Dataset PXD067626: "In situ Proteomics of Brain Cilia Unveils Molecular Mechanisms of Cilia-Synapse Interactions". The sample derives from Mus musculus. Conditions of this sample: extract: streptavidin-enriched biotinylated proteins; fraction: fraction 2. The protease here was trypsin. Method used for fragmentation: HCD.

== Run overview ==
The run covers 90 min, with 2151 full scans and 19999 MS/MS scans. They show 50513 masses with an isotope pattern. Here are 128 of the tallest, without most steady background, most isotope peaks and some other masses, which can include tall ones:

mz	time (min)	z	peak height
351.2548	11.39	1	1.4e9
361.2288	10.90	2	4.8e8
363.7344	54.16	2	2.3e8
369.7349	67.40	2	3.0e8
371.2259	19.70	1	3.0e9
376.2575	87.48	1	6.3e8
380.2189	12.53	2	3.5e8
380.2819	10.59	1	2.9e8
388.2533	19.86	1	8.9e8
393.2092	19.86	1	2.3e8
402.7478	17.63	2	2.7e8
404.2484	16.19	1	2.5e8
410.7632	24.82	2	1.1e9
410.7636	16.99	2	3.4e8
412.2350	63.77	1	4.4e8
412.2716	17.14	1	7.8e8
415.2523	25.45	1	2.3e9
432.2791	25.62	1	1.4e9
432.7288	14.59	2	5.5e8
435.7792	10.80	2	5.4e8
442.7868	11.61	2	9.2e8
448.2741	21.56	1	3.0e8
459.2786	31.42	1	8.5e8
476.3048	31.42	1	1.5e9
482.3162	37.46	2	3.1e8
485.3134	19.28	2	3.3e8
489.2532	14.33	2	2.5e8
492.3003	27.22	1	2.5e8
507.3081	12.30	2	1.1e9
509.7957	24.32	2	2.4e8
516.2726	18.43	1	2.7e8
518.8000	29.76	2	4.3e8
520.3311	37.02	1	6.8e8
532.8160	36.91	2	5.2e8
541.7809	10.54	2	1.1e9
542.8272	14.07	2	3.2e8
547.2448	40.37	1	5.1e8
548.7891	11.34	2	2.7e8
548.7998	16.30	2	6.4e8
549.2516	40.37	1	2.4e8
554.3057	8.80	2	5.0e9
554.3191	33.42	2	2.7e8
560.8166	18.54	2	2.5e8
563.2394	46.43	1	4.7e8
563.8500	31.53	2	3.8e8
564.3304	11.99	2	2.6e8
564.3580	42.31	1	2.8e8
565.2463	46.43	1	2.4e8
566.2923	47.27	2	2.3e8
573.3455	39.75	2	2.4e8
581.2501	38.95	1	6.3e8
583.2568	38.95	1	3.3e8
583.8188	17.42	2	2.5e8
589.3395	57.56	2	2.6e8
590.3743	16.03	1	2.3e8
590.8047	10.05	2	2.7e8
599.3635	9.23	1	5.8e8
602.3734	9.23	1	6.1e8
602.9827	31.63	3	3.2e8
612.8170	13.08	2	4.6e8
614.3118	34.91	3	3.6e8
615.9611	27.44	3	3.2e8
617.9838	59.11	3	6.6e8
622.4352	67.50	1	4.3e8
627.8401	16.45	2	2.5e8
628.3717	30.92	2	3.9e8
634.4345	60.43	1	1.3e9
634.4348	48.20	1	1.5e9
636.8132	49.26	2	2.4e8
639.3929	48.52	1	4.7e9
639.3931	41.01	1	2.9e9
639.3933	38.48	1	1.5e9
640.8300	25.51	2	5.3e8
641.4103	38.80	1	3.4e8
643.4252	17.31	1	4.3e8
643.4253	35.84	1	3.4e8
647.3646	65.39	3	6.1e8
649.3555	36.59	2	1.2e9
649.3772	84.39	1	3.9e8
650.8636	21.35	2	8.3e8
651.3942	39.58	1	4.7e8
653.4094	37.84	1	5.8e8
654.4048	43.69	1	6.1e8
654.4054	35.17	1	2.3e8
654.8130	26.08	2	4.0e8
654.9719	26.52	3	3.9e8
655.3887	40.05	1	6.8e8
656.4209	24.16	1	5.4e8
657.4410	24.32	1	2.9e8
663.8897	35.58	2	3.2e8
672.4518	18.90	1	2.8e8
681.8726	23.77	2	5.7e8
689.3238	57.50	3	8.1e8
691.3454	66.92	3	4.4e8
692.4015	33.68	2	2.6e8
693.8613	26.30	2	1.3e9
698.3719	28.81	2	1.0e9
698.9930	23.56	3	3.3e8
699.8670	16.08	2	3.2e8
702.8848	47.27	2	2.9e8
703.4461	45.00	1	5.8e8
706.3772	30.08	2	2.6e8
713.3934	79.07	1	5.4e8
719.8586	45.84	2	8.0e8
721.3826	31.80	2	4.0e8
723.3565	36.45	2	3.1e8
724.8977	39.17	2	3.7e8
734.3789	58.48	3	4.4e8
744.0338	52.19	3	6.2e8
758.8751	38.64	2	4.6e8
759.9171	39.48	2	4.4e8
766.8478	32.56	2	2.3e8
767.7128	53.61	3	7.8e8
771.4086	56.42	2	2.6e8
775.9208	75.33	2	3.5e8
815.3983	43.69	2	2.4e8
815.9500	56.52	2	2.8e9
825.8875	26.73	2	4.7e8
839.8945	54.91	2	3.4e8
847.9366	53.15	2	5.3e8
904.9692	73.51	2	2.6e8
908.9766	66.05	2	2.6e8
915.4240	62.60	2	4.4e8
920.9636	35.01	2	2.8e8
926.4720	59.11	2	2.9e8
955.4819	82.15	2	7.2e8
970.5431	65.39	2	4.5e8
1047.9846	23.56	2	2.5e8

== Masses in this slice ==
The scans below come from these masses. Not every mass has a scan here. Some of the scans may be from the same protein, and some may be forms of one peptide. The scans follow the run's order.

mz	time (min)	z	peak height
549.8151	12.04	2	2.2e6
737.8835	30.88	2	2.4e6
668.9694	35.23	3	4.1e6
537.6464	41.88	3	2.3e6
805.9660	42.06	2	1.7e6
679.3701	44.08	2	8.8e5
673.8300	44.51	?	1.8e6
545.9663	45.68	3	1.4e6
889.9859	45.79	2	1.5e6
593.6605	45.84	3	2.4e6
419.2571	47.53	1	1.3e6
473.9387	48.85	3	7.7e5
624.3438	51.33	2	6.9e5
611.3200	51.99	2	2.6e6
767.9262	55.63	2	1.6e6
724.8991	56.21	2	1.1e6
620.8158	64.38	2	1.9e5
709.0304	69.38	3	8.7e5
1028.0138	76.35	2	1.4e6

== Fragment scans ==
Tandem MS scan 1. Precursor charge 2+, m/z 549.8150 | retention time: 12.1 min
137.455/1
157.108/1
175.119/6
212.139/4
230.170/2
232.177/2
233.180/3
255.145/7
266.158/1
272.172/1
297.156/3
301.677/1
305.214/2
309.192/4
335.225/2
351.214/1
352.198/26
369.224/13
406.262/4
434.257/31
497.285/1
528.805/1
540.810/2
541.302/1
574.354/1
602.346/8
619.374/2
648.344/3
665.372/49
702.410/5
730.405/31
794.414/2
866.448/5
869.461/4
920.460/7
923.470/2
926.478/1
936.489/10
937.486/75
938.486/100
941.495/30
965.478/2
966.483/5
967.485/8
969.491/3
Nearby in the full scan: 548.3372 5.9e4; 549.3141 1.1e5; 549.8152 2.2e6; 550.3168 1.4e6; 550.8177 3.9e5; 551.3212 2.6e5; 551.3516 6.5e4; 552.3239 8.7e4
Fragment ions: y1 +R = 175.119, y2 +P = 272.172, y3 +P = 369.224, y4 +Q = 497.285, y6 +PA = 665.372, b1 +(tmtpro)-E = 434.257, b3 +PA = 602.346, b4 +Q = 730.405, y1-H2O = 157.108, y2-NH3 = 255.145, y3-H2O = 351.214, y3-NH3 = 352.198, y6-NH3 = 648.344, a1 = 406.262, a3 = 574.354, a4 = 702.410, precursor-H2O²⁺ = 540.810, precursor-NH3²⁺ = 541.302, int PAQ = 297.156, whole tag = 305.214
Rank 1: (tmtpro)-EPAQPPR, probability 99%
Source protein: [F-actin]-monooxygenase MICAL3 (Mical3, Q8CJ19)

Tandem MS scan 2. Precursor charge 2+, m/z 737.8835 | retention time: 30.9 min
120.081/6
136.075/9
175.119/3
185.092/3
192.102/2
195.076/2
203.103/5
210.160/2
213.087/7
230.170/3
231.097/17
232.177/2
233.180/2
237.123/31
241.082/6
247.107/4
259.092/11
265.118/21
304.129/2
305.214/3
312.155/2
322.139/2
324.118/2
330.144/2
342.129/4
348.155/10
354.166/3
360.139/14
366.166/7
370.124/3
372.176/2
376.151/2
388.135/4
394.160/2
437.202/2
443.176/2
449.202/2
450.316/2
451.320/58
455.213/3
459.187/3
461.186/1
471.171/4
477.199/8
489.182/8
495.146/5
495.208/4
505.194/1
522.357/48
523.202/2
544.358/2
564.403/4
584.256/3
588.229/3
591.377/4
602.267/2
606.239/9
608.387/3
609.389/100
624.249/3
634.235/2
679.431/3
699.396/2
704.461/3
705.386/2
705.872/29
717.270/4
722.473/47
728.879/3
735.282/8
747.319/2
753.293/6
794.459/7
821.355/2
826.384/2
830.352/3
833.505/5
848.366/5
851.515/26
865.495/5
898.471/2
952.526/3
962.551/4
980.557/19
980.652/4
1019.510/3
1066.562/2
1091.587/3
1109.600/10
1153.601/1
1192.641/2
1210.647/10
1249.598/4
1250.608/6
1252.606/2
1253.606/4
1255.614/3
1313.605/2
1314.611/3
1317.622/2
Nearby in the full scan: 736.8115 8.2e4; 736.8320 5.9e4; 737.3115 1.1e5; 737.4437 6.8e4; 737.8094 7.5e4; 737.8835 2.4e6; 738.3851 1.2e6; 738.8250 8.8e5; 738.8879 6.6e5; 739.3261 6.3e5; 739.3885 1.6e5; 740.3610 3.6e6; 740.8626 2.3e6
Fragment ions: y1 +K(tmtpro) = 451.320, y2 +A = 522.357, y3 +S = 609.389, y4 +L = 722.473, y5 +E = 851.515, y6 +E = 980.557, y7 +E = 1109.600, y8 +T = 1210.647, b2 +TY = 265.118, b3 +T = 366.166, b4 +E = 495.208, b5 +E = 624.249, b6 +E = 753.293, y3-H2O = 591.377, y4-H2O = 704.461, y5-H2O = 833.505, y6-H2O = 962.551, y7-H2O = 1091.587, y8-H2O = 1192.641, b2-H2O = 247.107, b3-H2O = 348.155, b4-H2O = 477.199, b5-H2O = 606.239, b6-H2O = 735.282, b7-H2O = 848.366, a2 = 237.123, precursor-H2O²⁺ = 728.879, int TE-CO = 203.103, int TE-H2O = 213.087, int TE = 231.097, int EE-H2O = 241.082, int EE = 259.092, int TEE-H2O = 342.129, int EEL-H2O = 354.166, int TEE = 360.139, int EEE-H2O = 370.124, int EEL = 372.176, int YTE-H2O = 376.151, int EEE = 388.135, int YTE = 394.160, int TEEE = 489.182, int YTEE = 523.202, immonium Y = 136.075, whole tag = 305.214
Rank 1: TYTEEELSAK(tmtpro), probability 99%
Source protein: [F-actin]-monooxygenase MICAL3 (Mical3, Q8CJ19)

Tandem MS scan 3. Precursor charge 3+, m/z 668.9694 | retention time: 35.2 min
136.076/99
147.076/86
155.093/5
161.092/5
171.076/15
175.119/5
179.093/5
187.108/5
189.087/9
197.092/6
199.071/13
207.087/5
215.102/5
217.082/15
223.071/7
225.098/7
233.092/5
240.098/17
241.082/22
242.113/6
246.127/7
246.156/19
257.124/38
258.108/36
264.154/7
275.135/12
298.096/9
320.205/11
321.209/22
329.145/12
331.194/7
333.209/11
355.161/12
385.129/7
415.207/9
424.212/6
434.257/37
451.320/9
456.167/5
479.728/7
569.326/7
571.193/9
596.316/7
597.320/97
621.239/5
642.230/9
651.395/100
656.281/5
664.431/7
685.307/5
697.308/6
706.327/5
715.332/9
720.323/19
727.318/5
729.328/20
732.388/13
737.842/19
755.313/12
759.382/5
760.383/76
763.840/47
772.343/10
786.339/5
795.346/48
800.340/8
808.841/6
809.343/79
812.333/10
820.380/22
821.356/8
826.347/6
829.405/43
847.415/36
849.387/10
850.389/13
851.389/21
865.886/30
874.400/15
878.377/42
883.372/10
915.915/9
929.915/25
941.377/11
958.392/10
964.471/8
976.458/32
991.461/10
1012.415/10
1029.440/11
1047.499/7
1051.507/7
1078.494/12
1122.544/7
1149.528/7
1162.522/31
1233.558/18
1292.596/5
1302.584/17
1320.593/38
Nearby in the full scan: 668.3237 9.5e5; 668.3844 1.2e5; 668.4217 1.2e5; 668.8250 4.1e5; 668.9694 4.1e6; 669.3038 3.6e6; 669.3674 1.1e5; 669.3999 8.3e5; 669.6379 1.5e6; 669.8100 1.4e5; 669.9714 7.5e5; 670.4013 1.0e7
Fragment ions: y1 +Q = 147.076, y2 +Q = 275.135, y5 +HC(cam)I = 685.307, y6 +S = 772.343, y9 +ADA = 1029.440, b1 +(tmtpro)-E = 434.257, b2 +Y = 597.320, b3 +Y = 760.383, b4 +S = 847.415, b5 +E = 976.458, b6 +A = 1047.499, b7 +D = 1162.522, b8 +A = 1233.558, b9 +S = 1320.593, b10²⁺ +H = 729.328, b11²⁺ +C(cam) = 809.343, b12²⁺ +I = 865.886, b13²⁺ +Q = 929.915, y2-H2O = 257.124, y2-NH3 = 258.108, y6-NH3 = 755.313, y7-NH3 = 826.347, y8-NH3 = 941.377, y9-NH3 = 1012.415, b4-H2O = 829.405, b9-H2O = 1302.584, b10-H2O²⁺ = 720.323, b11-H2O²⁺ = 800.340, a2 = 569.326, a3 = 732.388, a9 = 1292.596, int SE-CO = 189.087, int SE-H2O = 199.071, int SH-H2O = 207.087, int SE = 217.082, int SH = 225.098, int HC(cam) = 298.096, int SHC(cam) = 385.129, int ASHC(cam) = 456.167, immonium Y = 136.076
Rank 1: (tmtpro)-EYYSEADASHC(cam)IQQ, probability 99%
Source protein: Calcium/calmodulin-dependent protein kinase type II subunit beta (Camk2b, P28652) (or a close relative)

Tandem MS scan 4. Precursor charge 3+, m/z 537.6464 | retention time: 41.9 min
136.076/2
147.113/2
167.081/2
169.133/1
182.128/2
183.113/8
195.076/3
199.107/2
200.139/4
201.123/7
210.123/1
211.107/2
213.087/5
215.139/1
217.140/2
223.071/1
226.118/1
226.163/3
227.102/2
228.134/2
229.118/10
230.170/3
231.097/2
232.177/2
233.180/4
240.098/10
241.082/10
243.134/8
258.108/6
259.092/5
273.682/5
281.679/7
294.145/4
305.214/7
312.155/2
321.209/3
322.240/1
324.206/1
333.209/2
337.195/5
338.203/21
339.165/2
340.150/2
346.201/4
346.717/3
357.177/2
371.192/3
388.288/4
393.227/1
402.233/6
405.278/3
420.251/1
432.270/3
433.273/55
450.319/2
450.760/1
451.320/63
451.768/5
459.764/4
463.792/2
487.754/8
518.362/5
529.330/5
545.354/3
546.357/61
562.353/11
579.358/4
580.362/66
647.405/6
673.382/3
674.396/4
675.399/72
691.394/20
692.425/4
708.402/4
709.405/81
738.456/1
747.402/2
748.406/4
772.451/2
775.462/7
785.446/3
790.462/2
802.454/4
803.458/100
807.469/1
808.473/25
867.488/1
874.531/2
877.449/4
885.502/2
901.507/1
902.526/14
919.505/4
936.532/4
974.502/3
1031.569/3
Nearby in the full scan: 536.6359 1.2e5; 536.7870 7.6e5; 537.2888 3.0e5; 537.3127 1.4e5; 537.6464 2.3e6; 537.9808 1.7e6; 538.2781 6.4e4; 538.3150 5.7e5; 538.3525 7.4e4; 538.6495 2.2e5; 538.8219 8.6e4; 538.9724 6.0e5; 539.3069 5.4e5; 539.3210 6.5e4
Fragment ions: y1 +K(tmtpro) = 451.320, y1²⁺ = 226.163, y2 +E = 580.362, y3 +E = 709.405, y4 +V = 808.473, y5 +Q = 936.532, b1 +(tmtpro)-Q = 433.273, b2 +L = 546.357, b3 +E = 675.399, b4 +Q = 803.458, b5 +V = 902.526, b6 +E = 1031.569, y2-H2O = 562.353, y2-H2O²⁺ = 281.679, y3-H2O = 691.394, y3-H2O²⁺ = 346.201, y4-H2O = 790.462, y5-NH3 = 919.505, y5-H2O²⁺ = 459.764, b2-NH3 = 529.330, b4-H2O = 785.446, b5-NH3 = 885.502, a1 = 405.278, a2 = 518.362, a3 = 647.405, a4 = 775.462, a5 = 874.531, int QV-CO = 200.139, int VE-CO = 201.123, int VE-H2O = 211.107, int LE-CO = 215.139, int QV = 228.134, int VE = 229.118, int EE-CO = 231.097, int EQ-H2O = 240.098, int EE-H2O = 241.082, int LE = 243.134, int EQ = 258.108, int EE = 259.092, int EQV-H2O = 339.165, int EQV = 357.177, int LEQ = 371.192, whole tag = 305.214
Rank 1: (tmtpro)-QLEQVEEK(tmtpro), probability 99%
Source protein: [F-actin]-monooxygenase MICAL3 (Mical3, Q8CJ19)

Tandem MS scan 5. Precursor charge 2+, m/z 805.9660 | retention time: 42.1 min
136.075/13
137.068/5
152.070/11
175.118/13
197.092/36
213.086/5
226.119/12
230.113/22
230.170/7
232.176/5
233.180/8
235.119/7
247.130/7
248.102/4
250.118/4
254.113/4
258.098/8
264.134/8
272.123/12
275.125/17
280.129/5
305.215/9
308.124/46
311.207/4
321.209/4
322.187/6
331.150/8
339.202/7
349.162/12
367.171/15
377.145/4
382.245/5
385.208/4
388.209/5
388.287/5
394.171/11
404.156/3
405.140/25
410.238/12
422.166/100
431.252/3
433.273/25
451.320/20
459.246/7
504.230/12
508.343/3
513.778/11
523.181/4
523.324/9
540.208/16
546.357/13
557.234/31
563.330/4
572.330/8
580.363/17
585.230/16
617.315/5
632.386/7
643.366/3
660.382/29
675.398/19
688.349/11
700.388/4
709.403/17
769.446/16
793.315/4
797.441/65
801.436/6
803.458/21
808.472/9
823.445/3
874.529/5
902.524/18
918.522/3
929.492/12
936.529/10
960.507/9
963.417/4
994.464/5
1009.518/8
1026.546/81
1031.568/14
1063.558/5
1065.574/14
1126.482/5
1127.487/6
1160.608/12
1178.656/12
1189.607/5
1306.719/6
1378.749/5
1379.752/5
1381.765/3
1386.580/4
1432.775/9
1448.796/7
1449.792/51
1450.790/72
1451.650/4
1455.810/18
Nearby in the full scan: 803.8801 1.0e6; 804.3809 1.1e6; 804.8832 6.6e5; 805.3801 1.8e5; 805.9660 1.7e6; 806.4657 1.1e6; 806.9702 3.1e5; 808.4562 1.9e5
Same neutral mass as scan 4, in a different charge state and at about the same time. Shared peaks include that scan's b4, b5, b6, y1, y2, y3, y4 and y5.
Fragment ions: y1 +K(tmtpro) = 451.320, y2 +E = 580.363, y3 +E = 709.403, y4 +V = 808.472, y5 +Q = 936.529, y6 +E = 1065.574, y7 +L = 1178.656, b1 +(tmtpro)-Q = 433.273, b2 +L = 546.357, b3 +E = 675.398, b4 +Q = 803.458, b5 +V = 902.524, b6 +E = 1031.568, b7 +E = 1160.608, y2-NH3 = 563.330, y5-H2O = 918.522, a5 = 874.529, whole tag = 305.215
Rank 1: (tmtpro)-QLEQVEEK(tmtpro), probability 99%
Source protein: [F-actin]-monooxygenase MICAL3 (Mical3, Q8CJ19)

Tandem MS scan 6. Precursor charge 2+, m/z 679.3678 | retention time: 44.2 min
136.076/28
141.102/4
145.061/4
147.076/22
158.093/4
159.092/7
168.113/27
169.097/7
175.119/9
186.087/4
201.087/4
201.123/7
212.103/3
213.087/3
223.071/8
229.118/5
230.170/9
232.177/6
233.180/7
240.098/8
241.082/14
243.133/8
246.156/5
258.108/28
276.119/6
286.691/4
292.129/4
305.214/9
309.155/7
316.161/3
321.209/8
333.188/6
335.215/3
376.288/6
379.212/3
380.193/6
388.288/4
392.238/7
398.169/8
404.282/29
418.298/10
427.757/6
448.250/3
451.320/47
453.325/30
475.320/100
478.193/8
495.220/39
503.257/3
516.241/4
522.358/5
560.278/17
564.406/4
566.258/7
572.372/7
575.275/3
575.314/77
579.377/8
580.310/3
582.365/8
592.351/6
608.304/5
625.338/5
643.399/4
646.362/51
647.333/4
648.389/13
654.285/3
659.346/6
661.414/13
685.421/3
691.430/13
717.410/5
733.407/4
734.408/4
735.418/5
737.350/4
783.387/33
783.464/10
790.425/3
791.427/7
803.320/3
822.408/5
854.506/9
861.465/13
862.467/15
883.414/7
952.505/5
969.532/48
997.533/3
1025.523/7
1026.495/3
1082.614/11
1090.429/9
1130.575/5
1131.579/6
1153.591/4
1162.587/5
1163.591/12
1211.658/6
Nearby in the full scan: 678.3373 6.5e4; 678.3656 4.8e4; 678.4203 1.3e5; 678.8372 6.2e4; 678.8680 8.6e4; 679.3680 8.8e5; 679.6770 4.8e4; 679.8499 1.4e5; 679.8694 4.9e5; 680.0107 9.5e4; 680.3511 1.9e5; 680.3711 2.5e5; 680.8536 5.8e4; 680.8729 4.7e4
Fragment ions: y1 +Q = 147.076, y2 +E = 276.119, y8 = 883.414, b1 +(tmtpro)-V = 404.282, b2 +A = 475.320, b3 +P = 572.372, b5 +PN = 783.464, b6 +A = 854.506, b7 +D = 969.532, b8 +L = 1082.614, b9 +E = 1211.658, y2-H2O = 258.108, b7-NH3 = 952.505, a1 = 376.288, int PPN = 309.155, int APPN = 380.193, int PNAD = 398.169, int PPNAD = 495.220, int PPNADL = 608.304, whole tag = 305.214
Rank 1: (tmtpro)-VAPPNADLEQ, probability 99%
Source protein: Mitochondrial fission factor (Mff, Q6PCP5)

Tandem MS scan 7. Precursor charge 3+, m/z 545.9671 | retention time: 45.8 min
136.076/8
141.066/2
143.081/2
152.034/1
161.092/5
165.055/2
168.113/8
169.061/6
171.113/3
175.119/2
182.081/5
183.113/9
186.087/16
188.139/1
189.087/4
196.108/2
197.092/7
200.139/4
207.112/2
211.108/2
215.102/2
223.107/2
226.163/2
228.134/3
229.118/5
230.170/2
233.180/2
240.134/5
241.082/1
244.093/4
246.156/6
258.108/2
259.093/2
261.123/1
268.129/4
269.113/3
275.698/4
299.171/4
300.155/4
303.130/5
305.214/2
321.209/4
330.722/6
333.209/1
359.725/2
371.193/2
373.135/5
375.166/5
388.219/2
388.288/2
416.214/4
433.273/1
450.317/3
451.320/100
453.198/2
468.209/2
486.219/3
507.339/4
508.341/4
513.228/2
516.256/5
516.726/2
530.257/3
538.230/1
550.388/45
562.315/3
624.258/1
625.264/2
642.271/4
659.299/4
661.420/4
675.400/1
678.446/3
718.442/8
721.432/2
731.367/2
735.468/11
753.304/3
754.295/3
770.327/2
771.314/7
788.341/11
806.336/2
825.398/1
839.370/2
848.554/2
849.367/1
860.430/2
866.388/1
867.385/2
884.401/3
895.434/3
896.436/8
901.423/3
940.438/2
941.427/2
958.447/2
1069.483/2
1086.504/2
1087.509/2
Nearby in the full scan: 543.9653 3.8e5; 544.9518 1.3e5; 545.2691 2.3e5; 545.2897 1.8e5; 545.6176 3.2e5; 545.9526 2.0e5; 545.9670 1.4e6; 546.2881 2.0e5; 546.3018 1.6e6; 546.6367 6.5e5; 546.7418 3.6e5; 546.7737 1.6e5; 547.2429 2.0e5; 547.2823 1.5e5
Fragment ions: y1 +K(tmtpro) = 451.320, y1²⁺ = 226.163, y2 +V = 550.388, y2²⁺ = 275.698, y3 +Q = 678.446, y4 +G = 735.468, y5 +L = 848.554, b2 +TS = 189.087, b3 +N = 303.130, b4 +L = 416.214, b5 +N = 530.257, b6 +E = 659.299, b7 +E = 788.341, b8 +L = 901.423, b9 +G = 958.447, b10 +Q = 1086.504, y3-NH3 = 661.420, y4-NH3 = 718.442, y4-NH3²⁺ = 359.725, b5-NH3 = 513.228, b6-NH3 = 642.271, b7-H2O = 770.327, b7-NH3 = 771.314, b8-NH3 = 884.401, b9-H2O = 940.438, b9-NH3 = 941.427, b10-NH3 = 1069.483, a2 = 161.092, a4 = 388.219, int LG = 171.113, int GQ = 186.087, int NL-CO = 200.139, int NL = 228.134, int EE-H2O = 241.082, int NE = 244.093, int EE = 259.093, int LGQ = 299.171, int ELG = 300.155, int NEE = 373.135, int LNEE = 486.219, whole tag = 305.214, b10 13C = 1087.509
Rank 1: TSNLNEELGQVK(tmtpro), probability 99%
Source protein: Phospholipid-transporting ATPase IA (Atp8a1, P70704) (or a close relative)

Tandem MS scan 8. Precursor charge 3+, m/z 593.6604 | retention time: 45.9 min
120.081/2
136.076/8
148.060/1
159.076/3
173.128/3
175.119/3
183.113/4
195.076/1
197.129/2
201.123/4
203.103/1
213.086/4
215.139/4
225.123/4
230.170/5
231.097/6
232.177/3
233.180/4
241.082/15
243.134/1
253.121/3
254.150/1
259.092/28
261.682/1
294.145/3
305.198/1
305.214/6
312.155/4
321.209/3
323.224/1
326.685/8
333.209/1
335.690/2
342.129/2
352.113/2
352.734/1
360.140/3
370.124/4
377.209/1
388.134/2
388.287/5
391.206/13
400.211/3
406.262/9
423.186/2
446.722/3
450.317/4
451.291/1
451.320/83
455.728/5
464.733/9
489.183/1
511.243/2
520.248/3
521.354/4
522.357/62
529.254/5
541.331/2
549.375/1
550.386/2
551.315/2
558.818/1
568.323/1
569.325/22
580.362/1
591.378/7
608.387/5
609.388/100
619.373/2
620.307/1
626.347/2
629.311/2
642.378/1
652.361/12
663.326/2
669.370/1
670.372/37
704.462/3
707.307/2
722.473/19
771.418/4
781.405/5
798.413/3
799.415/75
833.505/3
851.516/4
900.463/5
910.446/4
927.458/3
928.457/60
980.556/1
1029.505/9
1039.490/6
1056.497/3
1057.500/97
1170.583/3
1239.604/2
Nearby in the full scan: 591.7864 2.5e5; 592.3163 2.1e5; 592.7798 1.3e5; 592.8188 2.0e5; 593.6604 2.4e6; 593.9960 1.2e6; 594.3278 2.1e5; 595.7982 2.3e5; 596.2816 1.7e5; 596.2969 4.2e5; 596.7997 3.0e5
Compared with scan 2, this peptide measures about 304.21 Da heavier. The peaks in common include scan 2's y1, y2, y3, y4, y5 and y6. Shifted by that mass: that scan's b2 to 569.325, b3 to 670.372, b4 to 799.415, b5 to 928.457, b6 to 1057.500.
Fragment ions: y1 +K(tmtpro) = 451.320, y2 +A = 522.357, y2²⁺ = 261.682, y3 +S = 609.388, y3²⁺ = 305.198, y4 +L = 722.473, y5 +E = 851.516, y6 +E = 980.556, b1 +(tmtpro)-T = 406.262, b2 +Y = 569.325, b3 +T = 670.372, b4 +E = 799.415, b5 +E = 928.457, b6 +E = 1057.500, b7 +L = 1170.583, y3-H2O = 591.378, y4-H2O = 704.462, y4-H2O²⁺ = 352.734, y5-H2O = 833.505, b2-H2O = 551.315, b3-H2O = 652.361, b4-H2O = 781.405, b5-H2O = 910.446, b6-H2O = 1039.490, b8-H2O = 1239.604, a2 = 541.331, a3 = 642.378, a4 = 771.418, a5 = 900.463, a6 = 1029.505, int SA = 159.076, int LS-CO = 173.128, int LS-H2O = 183.113, int LS = 201.123, int TE-CO = 203.103, int TE-H2O = 213.086, int EL-CO = 215.139, int EL-H2O = 225.123, int TE = 231.097, int EE-H2O = 241.082, int EL = 243.134, int EE = 259.092, int TEE-H2O = 342.129, int TEE = 360.140, int EEE-H2O = 370.124, int EEE = 388.134, int TEEE = 489.183, immonium Y = 136.076, whole tag = 305.214
Rank 1: (tmtpro)-TYTEEELSAK(tmtpro), probability 99%
Source protein: [F-actin]-monooxygenase MICAL3 (Mical3, Q8CJ19)

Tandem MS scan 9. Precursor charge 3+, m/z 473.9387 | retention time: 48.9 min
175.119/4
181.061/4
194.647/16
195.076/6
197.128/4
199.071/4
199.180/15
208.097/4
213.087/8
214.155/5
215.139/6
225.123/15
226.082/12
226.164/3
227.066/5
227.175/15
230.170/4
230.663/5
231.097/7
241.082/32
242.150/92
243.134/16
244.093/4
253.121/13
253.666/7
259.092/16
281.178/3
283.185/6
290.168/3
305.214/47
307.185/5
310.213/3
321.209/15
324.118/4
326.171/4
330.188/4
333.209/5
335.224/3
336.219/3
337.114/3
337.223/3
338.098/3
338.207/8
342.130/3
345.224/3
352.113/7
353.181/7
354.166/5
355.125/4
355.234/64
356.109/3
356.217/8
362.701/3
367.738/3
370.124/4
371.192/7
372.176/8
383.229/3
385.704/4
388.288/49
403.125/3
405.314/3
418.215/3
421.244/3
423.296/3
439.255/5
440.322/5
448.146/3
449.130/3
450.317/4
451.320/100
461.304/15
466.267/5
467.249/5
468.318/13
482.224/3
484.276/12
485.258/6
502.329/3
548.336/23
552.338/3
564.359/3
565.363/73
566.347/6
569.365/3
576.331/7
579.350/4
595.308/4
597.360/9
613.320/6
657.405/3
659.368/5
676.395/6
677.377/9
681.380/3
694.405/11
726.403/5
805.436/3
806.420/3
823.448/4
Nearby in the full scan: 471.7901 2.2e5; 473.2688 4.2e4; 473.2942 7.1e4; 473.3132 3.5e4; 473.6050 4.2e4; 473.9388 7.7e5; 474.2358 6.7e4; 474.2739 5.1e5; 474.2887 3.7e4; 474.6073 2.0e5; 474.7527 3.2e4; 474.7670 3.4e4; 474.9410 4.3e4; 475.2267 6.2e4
Fragment ions: y1 +K(tmtpro) = 451.320, y1²⁺ = 226.164, y2 +N = 565.363, y2²⁺ = 283.185, y3 +E = 694.405, y4 +E = 823.448, b2 +LQ = 242.150, b3 +L = 355.234, b4 +L = 468.318, b5 +E = 597.360, b6 +E = 726.403, y2-NH3 = 548.336, y3-H2O = 676.395, y3-NH3 = 677.377, y4-H2O = 805.436, y4-NH3 = 806.420, b2-NH3 = 225.123, b3-H2O = 337.223, b3-NH3 = 338.207, b5-H2O = 579.350, a2 = 214.155, a4 = 440.322, a5 = 569.365, int LL-CO = 199.180, int LE-CO = 215.139, int EN-H2O = 226.082, int LL = 227.175, int EE-CO = 231.097, int EE-H2O = 241.082, int LE = 243.134, int EN = 244.093, int EE = 259.092, int LEE-H2O = 354.166, int LLE = 356.217, int LEE = 372.176, int QLLE = 484.276, int LLEE = 485.258, whole tag = 305.214
Rank 1: LQLLEEENK(tmtpro), probability 99%
Source protein: Mitochondrial fission factor (Mff, Q6PCP5)

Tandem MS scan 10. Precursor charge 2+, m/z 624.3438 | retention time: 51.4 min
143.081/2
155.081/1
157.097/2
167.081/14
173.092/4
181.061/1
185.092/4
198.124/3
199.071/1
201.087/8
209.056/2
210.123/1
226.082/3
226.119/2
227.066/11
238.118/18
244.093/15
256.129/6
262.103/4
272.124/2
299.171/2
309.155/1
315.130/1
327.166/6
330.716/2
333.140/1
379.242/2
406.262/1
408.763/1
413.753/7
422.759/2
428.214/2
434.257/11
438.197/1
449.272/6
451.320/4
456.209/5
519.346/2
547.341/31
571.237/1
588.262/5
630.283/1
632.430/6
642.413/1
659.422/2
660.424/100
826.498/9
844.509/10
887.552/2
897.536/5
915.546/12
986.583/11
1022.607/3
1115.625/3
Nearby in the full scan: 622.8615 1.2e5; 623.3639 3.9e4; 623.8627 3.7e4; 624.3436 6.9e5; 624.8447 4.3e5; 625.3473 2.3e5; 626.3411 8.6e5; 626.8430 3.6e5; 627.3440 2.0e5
Fragment ions: y2 +EN = 262.103, y3 +A = 333.140, y6 +PSA = 588.262, b1 +(tmtpro)-E = 434.257, b2 +L = 547.341, b3 +L = 660.424, b5 +PS = 844.509, b6 +A = 915.546, b7 +A = 986.583, b8 +E = 1115.625, y2-H2O = 244.093, y3-H2O = 315.130, y6-NH3 = 571.237, b3-H2O = 642.413, b5-H2O = 826.498, b6-H2O = 897.536, a1 = 406.262, a2 = 519.346, a3 = 632.430, a6 = 887.552, int AA = 143.081, int PS-CO = 157.097, int PS-H2O = 167.081, int AE-CO = 173.092, int PS = 185.092, int AE = 201.087, int PSA-H2O = 238.118, int PSA = 256.129, int AAE = 272.124, int PSAA = 327.166, int PSAAE = 456.209
Rank 1: (tmtpro)-ELLPSAAEN, probability 99%
Source protein: IQ calmodulin-binding motif-containing protein 1 (Iqcb1, Q8BP00)

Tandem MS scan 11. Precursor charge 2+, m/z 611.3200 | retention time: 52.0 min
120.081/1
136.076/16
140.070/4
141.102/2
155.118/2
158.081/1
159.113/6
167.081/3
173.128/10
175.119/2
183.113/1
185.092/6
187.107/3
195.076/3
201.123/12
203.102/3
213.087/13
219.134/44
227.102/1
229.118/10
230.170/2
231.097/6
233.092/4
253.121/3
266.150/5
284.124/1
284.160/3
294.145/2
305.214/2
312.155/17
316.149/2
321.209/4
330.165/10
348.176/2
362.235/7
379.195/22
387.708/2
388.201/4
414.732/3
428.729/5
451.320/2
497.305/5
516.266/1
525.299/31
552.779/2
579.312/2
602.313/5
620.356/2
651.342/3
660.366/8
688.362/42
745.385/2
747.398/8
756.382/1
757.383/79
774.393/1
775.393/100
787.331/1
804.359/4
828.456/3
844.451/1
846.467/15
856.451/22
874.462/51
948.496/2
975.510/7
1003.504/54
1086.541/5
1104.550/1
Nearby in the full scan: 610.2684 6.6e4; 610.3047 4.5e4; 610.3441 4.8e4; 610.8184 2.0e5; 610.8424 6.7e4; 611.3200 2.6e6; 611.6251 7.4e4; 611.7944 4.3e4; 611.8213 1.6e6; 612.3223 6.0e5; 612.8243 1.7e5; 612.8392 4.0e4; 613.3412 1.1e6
Fragment ions: y2 +TV = 219.134, y3 +E = 348.176, b1 +(tmtpro)-G = 362.235, b2 +Y = 525.299, b3 +Y = 688.362, b4 +S = 775.393, b5 +V = 874.462, b6 +E = 1003.504, b7 +T = 1104.550, y2-H2O = 201.123, y3-H2O = 330.165, y5-H2O = 516.266, b4-H2O = 757.383, b5-H2O = 856.451, b7-H2O = 1086.541, a2 = 497.305, a3 = 660.366, a4 = 747.398, a5 = 846.467, a6 = 975.510, precursor-H2O²⁺ = 602.313, int SV-CO = 159.113, int SV = 187.107, int ET-CO = 203.102, int ET-H2O = 213.087, int VE = 229.118, int ET = 231.097, int SVE = 316.149, immonium Y = 136.076, whole tag = 305.214
Rank 1: (tmtpro)-GYYSVETV, probability 99%
Source protein: Serine/threonine-protein phosphatase 2A catalytic subunit beta isoform (Ppp2cb, P62715) (or a close relative)

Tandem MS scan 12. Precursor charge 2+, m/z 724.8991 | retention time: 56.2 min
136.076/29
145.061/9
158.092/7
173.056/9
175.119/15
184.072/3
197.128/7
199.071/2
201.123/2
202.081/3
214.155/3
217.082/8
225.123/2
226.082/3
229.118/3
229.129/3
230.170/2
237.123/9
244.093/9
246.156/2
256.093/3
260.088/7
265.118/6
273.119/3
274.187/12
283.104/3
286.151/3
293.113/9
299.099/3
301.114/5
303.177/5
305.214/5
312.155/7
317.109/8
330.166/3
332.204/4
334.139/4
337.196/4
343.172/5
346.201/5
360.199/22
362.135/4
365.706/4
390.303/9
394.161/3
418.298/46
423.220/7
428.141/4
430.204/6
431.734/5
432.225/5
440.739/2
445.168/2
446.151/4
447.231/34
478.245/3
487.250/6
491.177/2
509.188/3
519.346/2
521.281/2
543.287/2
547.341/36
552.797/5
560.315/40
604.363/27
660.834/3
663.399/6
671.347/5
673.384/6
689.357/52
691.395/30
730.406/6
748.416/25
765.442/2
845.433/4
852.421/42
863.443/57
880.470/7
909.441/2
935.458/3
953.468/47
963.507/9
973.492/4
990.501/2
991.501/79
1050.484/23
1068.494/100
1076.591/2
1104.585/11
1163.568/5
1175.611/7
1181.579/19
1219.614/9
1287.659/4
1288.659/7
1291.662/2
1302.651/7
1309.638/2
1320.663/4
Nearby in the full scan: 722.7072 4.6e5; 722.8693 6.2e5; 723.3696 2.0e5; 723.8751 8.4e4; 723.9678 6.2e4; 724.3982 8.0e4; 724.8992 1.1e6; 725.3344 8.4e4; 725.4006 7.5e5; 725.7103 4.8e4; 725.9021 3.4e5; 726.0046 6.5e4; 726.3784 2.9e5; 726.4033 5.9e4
Fragment ions: no assignments
Rank 1: none found

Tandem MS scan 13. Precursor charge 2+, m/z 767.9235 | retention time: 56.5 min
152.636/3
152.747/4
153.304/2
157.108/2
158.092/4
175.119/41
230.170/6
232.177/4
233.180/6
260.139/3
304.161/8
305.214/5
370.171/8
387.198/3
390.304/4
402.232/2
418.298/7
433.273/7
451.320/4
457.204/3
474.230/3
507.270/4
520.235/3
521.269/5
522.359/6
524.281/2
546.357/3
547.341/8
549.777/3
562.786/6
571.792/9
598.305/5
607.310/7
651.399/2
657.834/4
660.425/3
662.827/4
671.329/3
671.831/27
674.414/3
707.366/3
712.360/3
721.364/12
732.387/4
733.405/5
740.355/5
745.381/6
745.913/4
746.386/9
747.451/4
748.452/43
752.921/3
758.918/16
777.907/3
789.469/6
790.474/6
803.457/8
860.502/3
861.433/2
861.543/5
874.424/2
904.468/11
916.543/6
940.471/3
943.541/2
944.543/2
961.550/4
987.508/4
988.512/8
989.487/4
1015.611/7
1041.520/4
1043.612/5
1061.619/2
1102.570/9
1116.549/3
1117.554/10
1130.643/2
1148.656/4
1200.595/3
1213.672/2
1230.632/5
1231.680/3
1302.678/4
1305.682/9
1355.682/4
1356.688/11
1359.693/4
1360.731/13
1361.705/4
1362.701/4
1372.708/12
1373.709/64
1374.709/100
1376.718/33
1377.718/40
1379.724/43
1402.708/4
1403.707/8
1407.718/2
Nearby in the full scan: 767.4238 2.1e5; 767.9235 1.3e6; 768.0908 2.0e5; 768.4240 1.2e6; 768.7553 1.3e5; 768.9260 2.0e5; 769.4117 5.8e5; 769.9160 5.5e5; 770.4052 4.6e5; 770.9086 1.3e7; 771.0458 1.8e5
Fragment ions: y1 +R = 175.119, y2 +E = 304.161, y4 +SE = 520.235, y6 +LV = 732.387, y7 +E = 861.433, y8 +Q = 989.487, y9 +L = 1102.570, b1 +(tmtpro)-Q = 433.273, b2 +L = 546.357, b3 +Q = 674.414, b4 +E = 803.457, b5 +L = 916.543, b6 +V = 1015.611, b8 +SE = 1231.680, b9 +E = 1360.731, y1-H2O = 157.108, y1-NH3 = 158.092, b8-H2O = 1213.672, precursor-H2O²⁺ = 758.918, whole tag = 305.214
Rank 1: (tmtpro)-QLQELVSEER, probability 99%
Source protein: Peptide chain release factor 1, mitochondrial (Mtrf1, Q8K126)

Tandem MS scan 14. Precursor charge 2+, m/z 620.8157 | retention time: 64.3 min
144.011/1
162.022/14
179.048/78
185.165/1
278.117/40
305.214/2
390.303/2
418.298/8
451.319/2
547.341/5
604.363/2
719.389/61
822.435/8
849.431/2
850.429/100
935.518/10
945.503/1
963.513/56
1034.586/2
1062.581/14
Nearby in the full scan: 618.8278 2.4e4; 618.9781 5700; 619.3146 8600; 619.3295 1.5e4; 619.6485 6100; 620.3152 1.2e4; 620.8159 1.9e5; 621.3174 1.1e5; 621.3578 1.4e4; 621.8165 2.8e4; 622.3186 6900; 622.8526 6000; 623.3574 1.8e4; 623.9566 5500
Fragment ions: y1 +C(cam) = 179.048, y2 +V = 278.117, b1 +(tmtpro)-I = 418.298, b2 +E = 547.341, b3 +G = 604.363, b4 +D = 719.389, b5 +M = 850.429, b6 +I = 963.513, b7 +V = 1062.581, b6-H2O = 945.503, a1 = 390.303, a5 = 822.435, a6 = 935.518, a7 = 1034.586, whole tag = 305.214
Rank 1: (tmtpro)-IEGDMIVC(cam), probability 99%
Source protein: Large ribosomal subunit protein uL18 (Rpl5, P47962)

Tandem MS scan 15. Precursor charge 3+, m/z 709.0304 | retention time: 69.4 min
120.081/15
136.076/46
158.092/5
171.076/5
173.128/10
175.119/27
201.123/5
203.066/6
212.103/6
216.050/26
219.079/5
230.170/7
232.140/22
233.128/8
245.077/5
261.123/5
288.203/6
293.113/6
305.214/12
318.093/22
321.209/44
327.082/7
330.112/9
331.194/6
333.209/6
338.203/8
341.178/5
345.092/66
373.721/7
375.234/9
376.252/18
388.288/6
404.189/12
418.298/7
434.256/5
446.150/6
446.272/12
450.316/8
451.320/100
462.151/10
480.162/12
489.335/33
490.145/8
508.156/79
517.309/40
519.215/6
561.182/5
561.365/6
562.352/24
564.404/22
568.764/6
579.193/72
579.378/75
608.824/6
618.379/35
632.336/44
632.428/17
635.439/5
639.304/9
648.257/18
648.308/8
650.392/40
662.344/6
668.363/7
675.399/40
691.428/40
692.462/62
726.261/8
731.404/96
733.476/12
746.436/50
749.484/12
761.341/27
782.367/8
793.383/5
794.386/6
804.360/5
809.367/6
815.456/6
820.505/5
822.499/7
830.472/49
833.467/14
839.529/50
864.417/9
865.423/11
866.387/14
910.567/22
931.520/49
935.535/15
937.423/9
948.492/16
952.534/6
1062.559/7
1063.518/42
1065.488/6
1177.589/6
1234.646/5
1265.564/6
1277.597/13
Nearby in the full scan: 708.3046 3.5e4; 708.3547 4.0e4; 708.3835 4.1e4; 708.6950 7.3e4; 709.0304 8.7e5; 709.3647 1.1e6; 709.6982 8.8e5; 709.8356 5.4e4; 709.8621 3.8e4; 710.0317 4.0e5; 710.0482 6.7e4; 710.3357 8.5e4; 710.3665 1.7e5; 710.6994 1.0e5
Fragment ions: y1 +R = 175.119, y2 +L = 288.203, y3 +S = 375.234, y4 +A = 446.272, y5 +A = 517.309, y6 +D = 632.336, y7 +V = 731.404, y8 +V = 830.472, y9 +T = 931.520, y10 +M = 1062.559, y11 +D = 1177.589, b1 +(tmtpro)-A = 376.252, b2 +I = 489.335, b3 +E = 618.379, b4 +G = 675.399, b5 +A = 746.436, b6 +S = 833.467, b7 +D = 948.492, b8 +D = 1063.518, y1-NH3 = 158.092, b6-H2O = 815.456, b10-H2O = 1277.597, int SDD = 318.093, whole tag = 305.214
Rank 1: (tmtpro)-AIEGASDDMTVVDAASLR, probability 99%
Source protein: Mitochondrial fission factor (Mff, Q6PCP5)

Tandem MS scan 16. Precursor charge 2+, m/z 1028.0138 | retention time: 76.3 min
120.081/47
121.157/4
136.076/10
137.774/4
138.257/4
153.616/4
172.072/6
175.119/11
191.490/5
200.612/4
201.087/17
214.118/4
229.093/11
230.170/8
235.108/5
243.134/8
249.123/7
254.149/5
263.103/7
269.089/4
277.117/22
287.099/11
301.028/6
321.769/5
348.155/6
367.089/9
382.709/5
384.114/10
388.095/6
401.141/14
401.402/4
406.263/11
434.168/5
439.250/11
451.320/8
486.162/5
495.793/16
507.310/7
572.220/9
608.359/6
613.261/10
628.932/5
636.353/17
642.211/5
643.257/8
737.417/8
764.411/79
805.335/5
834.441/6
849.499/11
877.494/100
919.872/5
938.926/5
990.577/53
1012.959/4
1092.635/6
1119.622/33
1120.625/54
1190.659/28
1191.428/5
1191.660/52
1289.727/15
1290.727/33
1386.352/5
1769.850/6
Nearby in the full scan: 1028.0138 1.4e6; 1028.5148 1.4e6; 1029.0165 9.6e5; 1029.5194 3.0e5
Fragment ions: b1 +(tmtpro)-T = 406.263, b2 +T = 507.310, b3 +E = 636.353, b4 +Q = 764.411, b5 +L = 877.494, b6 +I = 990.577, b7 +E = 1119.622, b8 +A = 1190.659, b9 +V = 1289.727, y2-H2O = 201.087, y3-H2O = 348.155, a3 = 608.359, a5 = 849.499, int NG = 172.072, int VN = 214.118, int NN = 229.093, int DF-CO = 235.108, int IE = 243.134, int FE-CO = 249.123, int DF = 263.103, int FE = 277.117, int NGD = 287.099, int NNGD = 401.141, int NGDF = 434.168, immonium F = 120.081
Rank 1: (tmtpro)-TTEQLIEAVNNGDFEA, probability 99%
Source protein: Calcium/calmodulin-dependent protein kinase type II subunit beta (Camk2b, P28652)

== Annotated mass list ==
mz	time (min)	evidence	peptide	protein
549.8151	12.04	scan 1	(tmtpro)-EPAQPPR	Mical3
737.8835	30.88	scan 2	TYTEEELSAK(tmtpro)	Mical3
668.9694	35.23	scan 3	(tmtpro)-EYYSEADASHC(cam)IQQ	Camk2b (or a close relative)
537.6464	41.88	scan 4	(tmtpro)-QLEQVEEK(tmtpro)	Mical3
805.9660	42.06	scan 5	(tmtpro)-QLEQVEEK(tmtpro)	Mical3
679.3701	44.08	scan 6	(tmtpro)-VAPPNADLEQ	Mff
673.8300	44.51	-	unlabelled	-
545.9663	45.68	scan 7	TSNLNEELGQVK(tmtpro)	Atp8a1 (or a close relative)
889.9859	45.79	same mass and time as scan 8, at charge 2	(tmtpro)-TYTEEELSAK(tmtpro)	Mical3
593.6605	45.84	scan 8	(tmtpro)-TYTEEELSAK(tmtpro)	Mical3
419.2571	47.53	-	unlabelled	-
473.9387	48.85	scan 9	LQLLEEENK(tmtpro)	Mff
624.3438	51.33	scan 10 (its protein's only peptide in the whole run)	(tmtpro)-ELLPSAAEN	Iqcb1 (rests on one peptide)
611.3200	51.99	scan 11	(tmtpro)-GYYSVETV	Ppp2cb (or a close relative)
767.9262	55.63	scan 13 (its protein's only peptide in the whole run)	(tmtpro)-QLQELVSEER	Mtrf1 (rests on one peptide)
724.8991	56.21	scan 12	unlabelled	-
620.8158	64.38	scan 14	(tmtpro)-IEGDMIVC(cam)	Rpl5
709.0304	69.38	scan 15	(tmtpro)-AIEGASDDMTVVDAASLR	Mff
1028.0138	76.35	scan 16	(tmtpro)-TTEQLIEAVNNGDFEA	Camk2b

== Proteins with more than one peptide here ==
- Scans 1, 2, 4, 5 and 8: 3 peptides of [F-actin]-monooxygenase MICAL3 (Mical3, Q8CJ19). These scans cover residues 1500-1506, 1809-1818 and 1848-1855 of its 1993 residues.
- Scans 3 and 16: 2 peptides of Calcium/calmodulin-dependent protein kinase type II subunit beta (Camk2b, P28652). These scans cover residues 106-119 and 417-432 of its 542 residues. 1 of the peptides could also come from a close relative.
- Scans 6, 9 and 15: 3 peptides of Mitochondrial fission factor (Mff, Q6PCP5). These scans cover residues 29-38, 229-246 and 256-264 of its 291 residues.